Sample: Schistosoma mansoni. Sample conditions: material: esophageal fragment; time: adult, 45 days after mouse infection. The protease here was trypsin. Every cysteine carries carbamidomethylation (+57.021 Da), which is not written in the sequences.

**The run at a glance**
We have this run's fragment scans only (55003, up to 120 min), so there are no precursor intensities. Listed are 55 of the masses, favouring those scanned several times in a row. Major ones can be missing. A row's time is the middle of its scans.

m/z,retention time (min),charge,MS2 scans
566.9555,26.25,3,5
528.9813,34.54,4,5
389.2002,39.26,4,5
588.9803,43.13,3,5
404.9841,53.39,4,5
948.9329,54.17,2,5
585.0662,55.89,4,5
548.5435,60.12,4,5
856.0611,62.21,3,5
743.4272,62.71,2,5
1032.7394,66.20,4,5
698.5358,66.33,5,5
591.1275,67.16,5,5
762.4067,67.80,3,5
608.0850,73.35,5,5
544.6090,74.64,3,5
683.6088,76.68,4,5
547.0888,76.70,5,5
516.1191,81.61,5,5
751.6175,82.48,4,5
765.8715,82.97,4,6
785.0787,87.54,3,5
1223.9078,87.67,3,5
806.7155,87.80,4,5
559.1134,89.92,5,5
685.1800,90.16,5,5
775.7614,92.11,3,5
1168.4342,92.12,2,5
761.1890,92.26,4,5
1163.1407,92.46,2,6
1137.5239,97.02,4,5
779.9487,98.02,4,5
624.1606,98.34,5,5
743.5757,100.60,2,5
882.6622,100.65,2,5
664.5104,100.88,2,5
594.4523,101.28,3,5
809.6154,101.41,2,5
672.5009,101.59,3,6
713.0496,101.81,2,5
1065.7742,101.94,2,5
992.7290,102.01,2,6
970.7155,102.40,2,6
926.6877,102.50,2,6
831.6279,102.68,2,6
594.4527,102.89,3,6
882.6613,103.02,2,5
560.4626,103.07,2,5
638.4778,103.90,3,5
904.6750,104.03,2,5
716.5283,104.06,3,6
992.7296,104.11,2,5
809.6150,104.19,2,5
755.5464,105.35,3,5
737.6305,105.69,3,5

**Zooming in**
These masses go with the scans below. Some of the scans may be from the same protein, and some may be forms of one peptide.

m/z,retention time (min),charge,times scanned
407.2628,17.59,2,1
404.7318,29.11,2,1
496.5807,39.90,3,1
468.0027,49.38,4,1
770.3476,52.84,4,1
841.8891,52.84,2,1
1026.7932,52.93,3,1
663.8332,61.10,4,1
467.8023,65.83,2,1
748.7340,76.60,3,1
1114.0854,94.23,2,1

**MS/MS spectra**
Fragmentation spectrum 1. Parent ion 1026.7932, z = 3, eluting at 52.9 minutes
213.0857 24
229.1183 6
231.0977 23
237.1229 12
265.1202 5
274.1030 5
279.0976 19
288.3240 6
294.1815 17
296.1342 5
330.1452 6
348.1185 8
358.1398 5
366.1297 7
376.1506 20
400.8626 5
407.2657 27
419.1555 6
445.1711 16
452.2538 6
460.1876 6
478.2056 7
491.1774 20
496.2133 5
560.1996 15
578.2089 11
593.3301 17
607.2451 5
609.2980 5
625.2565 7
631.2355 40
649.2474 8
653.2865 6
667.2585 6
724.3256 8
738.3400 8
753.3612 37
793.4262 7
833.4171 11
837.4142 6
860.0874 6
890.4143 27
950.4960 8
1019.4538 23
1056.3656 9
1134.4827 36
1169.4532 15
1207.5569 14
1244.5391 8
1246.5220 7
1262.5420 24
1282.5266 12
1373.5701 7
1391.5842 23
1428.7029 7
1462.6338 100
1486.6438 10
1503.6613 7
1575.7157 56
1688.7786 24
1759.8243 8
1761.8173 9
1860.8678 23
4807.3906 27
Annotation: 294.1815 y2 +FK, 407.2657 y3 +L, 593.3301 y5 +AD, 753.3612 y6 +C, 890.4143 y7 +H, 1019.4538 y8 +E, 1134.4827 y9 +D, 1262.5420 y10 +Q, 1391.5842 y11 +E, 1462.6338 y12 +A, 1575.7157 y13 +L, 1688.7786 y14 +I, 1759.8243 y15 +A, 1860.8678 y16 +T, 231.0977 b2 +ET, 667.2585 b6, 1503.6613 b14, 1244.5391 y10-H2O, 1373.5701 y11-H2O, 213.0857 b2-H2O, 376.1506 b3-H2O, 491.1774 b4-H2O, 578.2089 b5-H2O, 649.2474 b6-H2O, 229.1183 int. VE, 237.1229 int. TY-CO, 265.1202 int. TY, 274.1030 int. DSA, 279.0976 int. YD, 296.1342 int. GHT, 348.1185 int. YDS-H2O, 366.1297 int. YDS, 460.1876 int. CADL
Sequence: ETYDSAVEEGHTAILAEQDEHCADLFK
Conf.: confident
From: Putative vacuolar protein sorting 26, vps26 (A0A3Q0KV65)

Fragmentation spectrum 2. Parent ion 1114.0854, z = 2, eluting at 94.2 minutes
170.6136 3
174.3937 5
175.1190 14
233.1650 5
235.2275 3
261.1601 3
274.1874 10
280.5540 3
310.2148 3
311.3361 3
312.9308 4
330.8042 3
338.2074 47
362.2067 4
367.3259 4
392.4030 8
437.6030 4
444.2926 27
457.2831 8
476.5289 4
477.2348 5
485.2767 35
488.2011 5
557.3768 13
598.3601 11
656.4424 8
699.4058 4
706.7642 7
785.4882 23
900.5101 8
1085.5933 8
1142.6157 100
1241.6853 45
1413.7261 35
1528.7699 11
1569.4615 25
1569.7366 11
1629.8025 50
Annotation: 175.1190 y1 +R, 274.1874 y2 +V, 444.2926 y4 +GL, 557.3768 y5 +I, 656.4424 y6 +V, 785.4882 y7 +E, 900.5101 y8 +D, 1085.5933 y10 +NA, 1142.6157 y11 +G, 1241.6853 y12 +V, 1413.7261 y14 +GD, 1528.7699 y15 +D, 1629.8025 y16 +T, 338.2074 b3 +(pyro)-QII, 485.2767 b4 +F, 598.3601 b5 +L, 699.4058 b6 +T, 310.2148 a3, 457.2831 a4, 233.1650 int. IF-CO, 261.1601 int. IF, 362.2067 int. FLT, 477.2348 int. FLTD
Sequence: (pyro)-QIIFLTDGDVGNADEVIGLVR
Conf.: confident
From: Putative vacuolar protein sorting 26, vps26 (A0A3Q0KV65)

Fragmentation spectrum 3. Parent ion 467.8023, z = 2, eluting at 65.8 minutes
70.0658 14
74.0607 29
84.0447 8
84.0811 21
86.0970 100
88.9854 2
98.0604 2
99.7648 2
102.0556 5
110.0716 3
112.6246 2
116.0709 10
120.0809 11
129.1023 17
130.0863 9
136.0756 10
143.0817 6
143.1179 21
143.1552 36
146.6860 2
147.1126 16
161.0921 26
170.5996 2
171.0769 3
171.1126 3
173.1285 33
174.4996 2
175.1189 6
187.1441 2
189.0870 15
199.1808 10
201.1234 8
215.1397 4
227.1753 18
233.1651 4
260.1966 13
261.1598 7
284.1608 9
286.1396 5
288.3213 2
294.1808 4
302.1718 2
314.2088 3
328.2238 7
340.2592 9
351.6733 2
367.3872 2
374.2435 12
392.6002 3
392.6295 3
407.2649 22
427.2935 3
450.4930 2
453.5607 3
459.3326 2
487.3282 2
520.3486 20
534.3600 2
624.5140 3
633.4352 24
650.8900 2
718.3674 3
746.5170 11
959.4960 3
Annotation: 147.1126 y1 +K, 260.1966 y2 +L, 407.2649 y3 +F, 520.3486 y4 +L, 633.4352 y5 +L, 746.5170 y6 +L, 189.0870 b2 +TS, 302.1718 b3 +L, 129.1023 y1-H2O, 130.0863 y1-NH3, 171.0769 b2-H2O, 284.1608 b3-H2O, 74.0607 a1, 161.0921 a2, 173.1285 int. SL-CO, 199.1808 int. LL-CO, 201.1234 int. SL, 227.1753 int. LL, 233.1651 int. LF-CO, 261.1598 int. LF, 314.2088 int. SLL, 340.2592 int. LLL, 374.2435 int. LLF, 427.2935 int. SLLL, 487.3282 int. LLLF, 84.0811 imm. K-NH3, 86.0970 imm. L/I, 120.0809 imm. F
Sequence: TSLLLFLK
Conf.: confident
From: Putative vacuolar protein sorting 26, vps26 (A0A3Q0KV65)

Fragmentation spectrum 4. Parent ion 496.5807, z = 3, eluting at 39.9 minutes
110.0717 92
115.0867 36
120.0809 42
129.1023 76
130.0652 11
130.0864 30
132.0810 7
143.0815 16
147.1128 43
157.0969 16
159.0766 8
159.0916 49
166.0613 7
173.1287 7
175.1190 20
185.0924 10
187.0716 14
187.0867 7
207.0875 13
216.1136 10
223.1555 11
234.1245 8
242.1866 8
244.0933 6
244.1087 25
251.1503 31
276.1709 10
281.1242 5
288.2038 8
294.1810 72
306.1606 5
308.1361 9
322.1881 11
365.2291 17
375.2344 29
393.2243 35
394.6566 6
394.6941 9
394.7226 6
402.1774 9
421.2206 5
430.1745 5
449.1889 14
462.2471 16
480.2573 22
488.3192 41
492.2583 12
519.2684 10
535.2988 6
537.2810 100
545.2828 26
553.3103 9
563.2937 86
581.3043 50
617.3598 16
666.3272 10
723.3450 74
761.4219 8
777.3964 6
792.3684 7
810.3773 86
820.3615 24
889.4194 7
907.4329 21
Annotation: 147.1128 y1 +K, 294.1810 y2 +F, 537.2810 y4 +GW, 666.3272 y5 +E, 723.3450 y6 +G, 810.3773 y7 +S, 907.4329 y8 +P, 143.0815 b2 +AA, 393.2243 b4 +LH, 480.2573 b5 +S, 581.3043 b6 +T, 129.1023 y1-H2O, 130.0864 y1-NH3, 276.1709 y2-H2O, 519.2684 y4-H2O, 792.3684 y7-H2O, 889.4194 y8-H2O, 462.2471 b5-H2O, 563.2937 b6-H2O, 115.0867 a2, 365.2291 a4, 553.3103 a6, 157.0969 int. PS-CO, 159.0766 int. GE-CO, 185.0924 int. PS, 187.0716 int. GE, 216.1136 int. GW-CO, 223.1555 int. LH-CO, 244.0933 int. GEG, 244.1087 int. GW, 251.1503 int. LH, 322.1881 int. ALH, 430.1745 int. GEGW, 110.0717 imm. H, 120.0809 imm. F, 159.0916 imm. W
Sequence: AALHSTPSGEGWFK
Conf.: confident
From: Putative vacuolar protein sorting 26, vps26 (A0A3Q0KV65)
Likely interfering peptide: LKLNQDCELSIR/3 at m/z 496.93, with 175.1190 y1, 242.1866 b2, 288.2038 y2, 375.2344 y3, 488.3192 y4, 617.3598 y5, 777.3964 y6

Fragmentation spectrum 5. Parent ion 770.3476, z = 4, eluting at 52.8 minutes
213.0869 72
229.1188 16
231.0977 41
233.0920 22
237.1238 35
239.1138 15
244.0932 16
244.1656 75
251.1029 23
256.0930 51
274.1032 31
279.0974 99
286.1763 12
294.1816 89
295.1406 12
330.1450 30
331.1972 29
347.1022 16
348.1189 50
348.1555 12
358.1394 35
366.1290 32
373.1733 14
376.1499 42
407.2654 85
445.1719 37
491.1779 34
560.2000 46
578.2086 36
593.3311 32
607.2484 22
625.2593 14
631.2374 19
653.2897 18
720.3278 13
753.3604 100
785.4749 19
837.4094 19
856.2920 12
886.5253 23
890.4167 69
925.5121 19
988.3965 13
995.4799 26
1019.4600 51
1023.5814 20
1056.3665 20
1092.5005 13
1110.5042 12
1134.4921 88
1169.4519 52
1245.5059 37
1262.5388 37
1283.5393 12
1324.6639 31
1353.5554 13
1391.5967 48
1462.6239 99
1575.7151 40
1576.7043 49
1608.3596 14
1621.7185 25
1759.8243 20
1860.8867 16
The same neutral mass as scan 1, in a different charge state and at about the same time. The peaks in common include scan 1's y8, y9, y10, y11, y12, y13, y15 and y16.
Annotation: 294.1816 y2 +FK, 407.2654 y3 +L, 593.3311 y5 +AD, 753.3604 y6 +C, 890.4167 y7 +H, 1019.4600 y8 +E, 1134.4921 y9 +D, 1262.5388 y10 +Q, 1391.5967 y11 +E, 1462.6239 y12 +A, 1575.7151 y13 +L, 1759.8243 y15 +AI, 1860.8867 y16 +T, 1092.5005 y19^2 +EGH, 231.0977 b2 +ET, 1245.5059 y10-NH3, 213.0869 b2-H2O, 376.1499 b3-H2O, 491.1779 b4-H2O, 578.2086 b5-H2O, 229.1188 int. VE, 239.1138 int. HT, 244.0932 int. QD, 251.1029 int. YD-CO, 256.0930 int. DSA-H2O, 274.1032 int. DSA, 279.0974 int. YD, 286.1763 int. TAI, 347.1022 int. CAD, 348.1189 int. YDS-H2O, 366.1290 int. YDS, 373.1733 int. DSAV
Sequence: ETYDSAVEEGHTAILAEQDEHCADLFK
Conf.: confident
From: Putative vacuolar protein sorting 26, vps26 (A0A3Q0KV65)

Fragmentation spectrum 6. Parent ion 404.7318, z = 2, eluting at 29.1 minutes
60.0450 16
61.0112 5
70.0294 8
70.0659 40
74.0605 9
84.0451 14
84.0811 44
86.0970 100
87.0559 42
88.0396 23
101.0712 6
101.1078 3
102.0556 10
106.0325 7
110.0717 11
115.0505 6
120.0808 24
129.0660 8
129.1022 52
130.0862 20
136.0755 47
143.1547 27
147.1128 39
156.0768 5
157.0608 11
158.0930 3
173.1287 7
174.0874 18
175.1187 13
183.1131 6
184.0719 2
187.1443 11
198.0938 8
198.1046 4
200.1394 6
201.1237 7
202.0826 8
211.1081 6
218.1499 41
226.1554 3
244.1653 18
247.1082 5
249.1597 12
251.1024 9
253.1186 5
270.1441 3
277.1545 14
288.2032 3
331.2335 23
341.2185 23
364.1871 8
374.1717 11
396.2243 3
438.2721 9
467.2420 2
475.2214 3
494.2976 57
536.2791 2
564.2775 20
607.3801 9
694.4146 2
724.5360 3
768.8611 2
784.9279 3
Annotation: 147.1128 y1 +K, 218.1499 y2 +A, 331.2335 y3 +I, 494.2976 y4 +Y, 607.3801 y5 +L, 694.4146 y6 +S, 202.0826 b2 +NS, 129.1022 y1-H2O, 130.0862 y1-NH3, 200.1394 y2-H2O, 201.1237 y2-NH3, 184.0719 b2-H2O, 87.0559 a1, 174.0874 a2, 249.1597 int. LY-CO, 277.1545 int. LY, 364.1871 int. SLY, 60.0450 imm. S, 84.0811 imm. K-NH3, 86.0970 imm. L/I, 101.1078 imm. K, 136.0755 imm. Y
Sequence: NSLYIAK
Conf.: confident
From: Regulator of microtubule dynamics protein 1 (A0A3Q0KIZ5)

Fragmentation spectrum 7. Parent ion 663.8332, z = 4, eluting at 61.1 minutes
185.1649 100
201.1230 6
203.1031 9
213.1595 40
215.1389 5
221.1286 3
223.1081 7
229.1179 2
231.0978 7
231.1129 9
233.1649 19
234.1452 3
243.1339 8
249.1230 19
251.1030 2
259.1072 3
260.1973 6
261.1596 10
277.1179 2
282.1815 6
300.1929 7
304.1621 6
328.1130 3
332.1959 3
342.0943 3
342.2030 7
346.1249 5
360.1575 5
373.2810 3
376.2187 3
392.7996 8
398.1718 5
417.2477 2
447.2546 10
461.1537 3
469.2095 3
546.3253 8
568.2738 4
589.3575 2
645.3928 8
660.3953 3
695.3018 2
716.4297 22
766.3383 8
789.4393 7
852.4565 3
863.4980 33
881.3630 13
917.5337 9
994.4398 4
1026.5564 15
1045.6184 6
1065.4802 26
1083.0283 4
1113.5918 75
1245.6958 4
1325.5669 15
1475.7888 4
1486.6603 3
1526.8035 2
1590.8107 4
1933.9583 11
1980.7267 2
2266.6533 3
Annotation: 260.1973 y2 +LK, 373.2810 y3 +L, 589.3575 y5 +SE, 660.3953 y6 +A, 789.4393 y7 +E, 917.5337 y8 +K, 1045.6184 y9 +K, 1245.6958 y11 +EA, 1475.7888 y13 +TE, 1590.8107 y14 +D, 852.4565 y15^2 +L, 1933.9583 y17 +DD, 213.1595 b2 +VL, 342.2030 b3 +E, 185.1649 a2, 328.1130 int. TED-H2O, 346.1249 int. TED, 461.1537 int. TEDD
Sequence: VLEFTEDDLDTEEAKKEASELLK
Conf.: confident
From: Regulator of microtubule dynamics protein 1 (A0A3Q0KIZ5)
Likely interfering peptide: VISYFAVVAAASK/2 at m/z 663.38, with 234.1452 y2, 300.1929 b3, 376.2187 y4, 447.2546 y5, 546.3253 y6, 645.3928 y7, 716.4297 y8, 863.4980 y9, 1026.5564 y10, 1113.5918 y11

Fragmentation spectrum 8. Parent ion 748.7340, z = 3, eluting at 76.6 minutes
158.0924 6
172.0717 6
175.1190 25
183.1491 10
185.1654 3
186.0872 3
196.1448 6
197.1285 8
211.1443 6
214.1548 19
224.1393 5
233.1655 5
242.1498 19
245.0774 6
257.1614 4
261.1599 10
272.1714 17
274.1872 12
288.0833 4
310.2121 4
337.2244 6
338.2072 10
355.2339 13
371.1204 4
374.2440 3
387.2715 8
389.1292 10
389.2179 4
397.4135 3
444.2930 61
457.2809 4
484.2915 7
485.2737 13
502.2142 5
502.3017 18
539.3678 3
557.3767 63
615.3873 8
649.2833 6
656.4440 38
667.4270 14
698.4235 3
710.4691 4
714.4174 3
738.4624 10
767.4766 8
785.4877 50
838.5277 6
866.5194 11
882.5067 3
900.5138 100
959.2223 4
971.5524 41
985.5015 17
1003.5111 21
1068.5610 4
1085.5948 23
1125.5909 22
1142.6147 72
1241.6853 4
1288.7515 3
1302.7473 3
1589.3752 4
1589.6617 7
Relative to scan 2, the neutral mass is about 17.02 Da heavier. Recurring here: scan 2's y4, y5, y6, y7, y8, y10, y11 and y12. Moved by the same mass: that scan's b3 to 355.2339, b4 to 502.3017, b5 to 615.3873.
Annotation: 175.1190 y1 +R, 274.1872 y2 +V, 387.2715 y3 +L, 444.2930 y4 +G, 557.3767 y5 +I, 656.4440 y6 +V, 785.4877 y7 +E, 900.5138 y8 +D, 971.5524 y9 +A, 1085.5948 y10 +N, 1142.6147 y11 +G, 1241.6853 y12 +V, 242.1498 b2 +QI, 355.2339 b3 +I, 502.3017 b4 +F, 615.3873 b5 +L, 1003.5111 b9, 158.0924 y1-NH3, 257.1614 y2-NH3, 767.4766 y7-H2O, 882.5067 y8-H2O, 1068.5610 y10-NH3, 1125.5909 y11-NH3, 224.1393 b2-H2O, 337.2244 b3-H2O, 338.2072 b3-NH3, 484.2915 b4-H2O, 485.2737 b4-NH3, 698.4235 b6-H2O, 985.5015 b9-H2O, 214.1548 a2, 172.0717 int. GN, 186.0872 int. NA, 233.1655 int. IF-CO, 245.0774 int. DE, 261.1599 int. IF, 288.0833 int. DGD, 374.2440 int. IIF, 389.1292 int. TDGD
Sequence: QIIFLTDGDVGNADEVIGLVR
Conf.: confident
From: Putative vacuolar protein sorting 26, vps26 (A0A3Q0KV65)

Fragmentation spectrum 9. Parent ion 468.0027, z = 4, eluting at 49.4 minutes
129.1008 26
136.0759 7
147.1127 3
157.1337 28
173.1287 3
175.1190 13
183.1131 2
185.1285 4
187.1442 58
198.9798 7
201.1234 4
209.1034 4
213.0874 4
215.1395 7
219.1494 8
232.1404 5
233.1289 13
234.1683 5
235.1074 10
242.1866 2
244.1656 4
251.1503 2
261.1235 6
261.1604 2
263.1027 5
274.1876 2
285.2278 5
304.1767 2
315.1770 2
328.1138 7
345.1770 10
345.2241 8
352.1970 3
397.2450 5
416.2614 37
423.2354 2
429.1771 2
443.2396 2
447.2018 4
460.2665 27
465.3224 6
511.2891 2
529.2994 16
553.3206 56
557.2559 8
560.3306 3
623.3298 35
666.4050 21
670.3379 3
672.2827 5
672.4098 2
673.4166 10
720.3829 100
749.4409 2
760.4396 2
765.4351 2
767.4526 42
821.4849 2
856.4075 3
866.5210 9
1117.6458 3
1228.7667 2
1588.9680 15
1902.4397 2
Annotation: 175.1190 y1 +R, 232.1404 y2 +G, 345.2241 y3 +L, 416.2614 y4 +A, 553.3206 y5 +H, 666.4050 y6 +L, 767.4526 y7 +T, 866.5210 y8 +V, 185.1285 b2 +AI, 529.2994 b5 +KTD, 856.4075 b8 +PDD, 749.4409 y7-H2O, 397.2450 b4-NH3, 511.2891 b5-H2O, 157.1337 a2, 285.2278 a3, 328.1138 int. DPD, 345.1770 int. KTD, 352.1970 int. TLH, 423.2354 int. TLHA
Sequence: AIKTDPDDFVTLHALGR
Conf.: confident
From: Regulator of microtubule dynamics protein 1 (A0A3Q0KIZ5)

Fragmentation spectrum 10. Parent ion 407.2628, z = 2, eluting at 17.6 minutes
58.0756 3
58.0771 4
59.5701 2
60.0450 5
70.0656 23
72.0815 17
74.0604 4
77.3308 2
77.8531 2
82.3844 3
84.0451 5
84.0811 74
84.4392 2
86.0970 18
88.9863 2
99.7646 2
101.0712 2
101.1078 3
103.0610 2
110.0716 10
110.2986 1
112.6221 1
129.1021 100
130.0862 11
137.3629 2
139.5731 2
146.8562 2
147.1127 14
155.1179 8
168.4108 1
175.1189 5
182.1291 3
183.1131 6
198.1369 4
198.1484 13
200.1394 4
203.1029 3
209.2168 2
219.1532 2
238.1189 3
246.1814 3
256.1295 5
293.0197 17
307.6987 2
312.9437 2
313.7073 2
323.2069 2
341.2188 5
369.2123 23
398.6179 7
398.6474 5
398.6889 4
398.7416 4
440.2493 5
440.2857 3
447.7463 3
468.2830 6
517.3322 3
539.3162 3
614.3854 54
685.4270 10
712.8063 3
Annotation: 147.1127 y1 +K, 246.1814 y2 +V, 517.3322 y5 +GTI, 614.3854 y6 +P, 307.6987 y6^2, 685.4270 y7 +A, 200.1394 b2 +KA, 129.1021 y1-H2O, 130.0862 y1-NH3, 182.1291 b2-H2O, 183.1131 b2-NH3, 101.1078 a1, 238.1189 int. PGT-H2O, 256.1295 int. PGT, 369.2123 int. PGTI, 468.2830 int. PGTIV, 70.0656 imm. P, 72.0815 imm. V, 74.0604 imm. T, 84.0811 imm. K-NH3, 86.0970 imm. L/I
Sequence: KAPGTIVK
Conf.: confident
From: Regulator of microtubule dynamics protein 1 (A0A3Q0KIZ5)

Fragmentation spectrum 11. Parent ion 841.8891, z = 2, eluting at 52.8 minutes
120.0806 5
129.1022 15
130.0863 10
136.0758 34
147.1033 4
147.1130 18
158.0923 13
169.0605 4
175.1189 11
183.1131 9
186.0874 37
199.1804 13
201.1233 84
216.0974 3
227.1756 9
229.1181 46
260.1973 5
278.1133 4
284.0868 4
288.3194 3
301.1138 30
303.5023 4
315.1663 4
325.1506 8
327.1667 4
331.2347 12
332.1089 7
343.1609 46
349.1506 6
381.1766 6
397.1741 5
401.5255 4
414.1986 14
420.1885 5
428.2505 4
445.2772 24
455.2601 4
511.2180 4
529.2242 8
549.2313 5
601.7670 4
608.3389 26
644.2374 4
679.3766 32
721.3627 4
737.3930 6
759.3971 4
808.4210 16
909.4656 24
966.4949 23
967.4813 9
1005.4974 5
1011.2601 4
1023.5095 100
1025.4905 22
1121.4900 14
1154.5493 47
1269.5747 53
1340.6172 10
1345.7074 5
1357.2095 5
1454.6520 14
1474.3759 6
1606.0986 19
Annotation: 147.1130 y1 +K, 260.1973 y2 +L, 331.2347 y3 +A, 445.2772 y4 +N, 608.3389 y5 +Y, 679.3766 y6 +A, 808.4210 y7 +E, 909.4656 y8 +T, 966.4949 y9 +G, 1023.5095 y10 +G, 1154.5493 y11 +M, 1269.5747 y12 +D, 1340.6172 y13 +A, 1454.6520 y14 +N, 229.1181 b2 +DL, 343.1609 b3 +N, 414.1986 b4 +A, 529.2242 b5 +D, 129.1022 y1-H2O, 130.0863 y1-NH3, 428.2505 y4-NH3, 1005.4974 y10-H2O, 325.1506 b3-H2O, 397.1741 b4-NH3, 511.2180 b5-H2O, 201.1233 a2, 315.1663 a3, 158.0923 int. NA-CO, 186.0874 int. NA, 216.0974 int. GGT, 278.1133 int. YN, 301.1138 int. NAD, 349.1506 int. AYN, 420.1885 int. AYNA, 136.0758 imm. Y
Sequence: DLNADMGGTEAYNALK
Conf.: confident
From: Putative vacuolar protein sorting 26, vps26 (A0A3Q0KV65)

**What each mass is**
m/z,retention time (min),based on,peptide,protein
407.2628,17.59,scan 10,KAPGTIVK,Regulator of microtubule dynamics protein 1 (A0A3Q0KIZ5)
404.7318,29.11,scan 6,NSLYIAK,Regulator of microtubule dynamics protein 1 (A0A3Q0KIZ5)
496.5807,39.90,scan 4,AALHSTPSGEGWFK,"Putative vacuolar protein sorting 26, vps26 (A0A3Q0KV65)"
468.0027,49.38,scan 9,AIKTDPDDFVTLHALGR,Regulator of microtubule dynamics protein 1 (A0A3Q0KIZ5)
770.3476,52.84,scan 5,ETYDSAVEEGHTAILAEQDEHCADLFK,"Putative vacuolar protein sorting 26, vps26 (A0A3Q0KV65)"
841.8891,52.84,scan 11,DLNADMGGTEAYNALK,"Putative vacuolar protein sorting 26, vps26 (A0A3Q0KV65)"
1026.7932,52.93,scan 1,ETYDSAVEEGHTAILAEQDEHCADLFK,"Putative vacuolar protein sorting 26, vps26 (A0A3Q0KV65)"
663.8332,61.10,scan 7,VLEFTEDDLDTEEAKKEASELLK,Regulator of microtubule dynamics protein 1 (A0A3Q0KIZ5)
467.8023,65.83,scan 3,TSLLLFLK,"Putative vacuolar protein sorting 26, vps26 (A0A3Q0KV65)"
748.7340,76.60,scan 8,QIIFLTDGDVGNADEVIGLVR,"Putative vacuolar protein sorting 26, vps26 (A0A3Q0KV65)"
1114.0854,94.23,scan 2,(pyro)-QIIFLTDGDVGNADEVIGLVR,"Putative vacuolar protein sorting 26, vps26 (A0A3Q0KV65)"

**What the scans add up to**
- Scans 1, 2, 3, 4, 5, 8 and 11: 5 peptides of Putative vacuolar protein sorting 26, vps26 (A0A3Q0KV65). These scans cover residues 93-119, 317-324 and 365-415 of its 828 residues.
- Scans 6, 7, 9 and 10: 4 peptides of Regulator of microtubule dynamics protein 1 (A0A3Q0KIZ5). These scans cover residues 116-132, 173-187 and 205-227 of its 229 residues.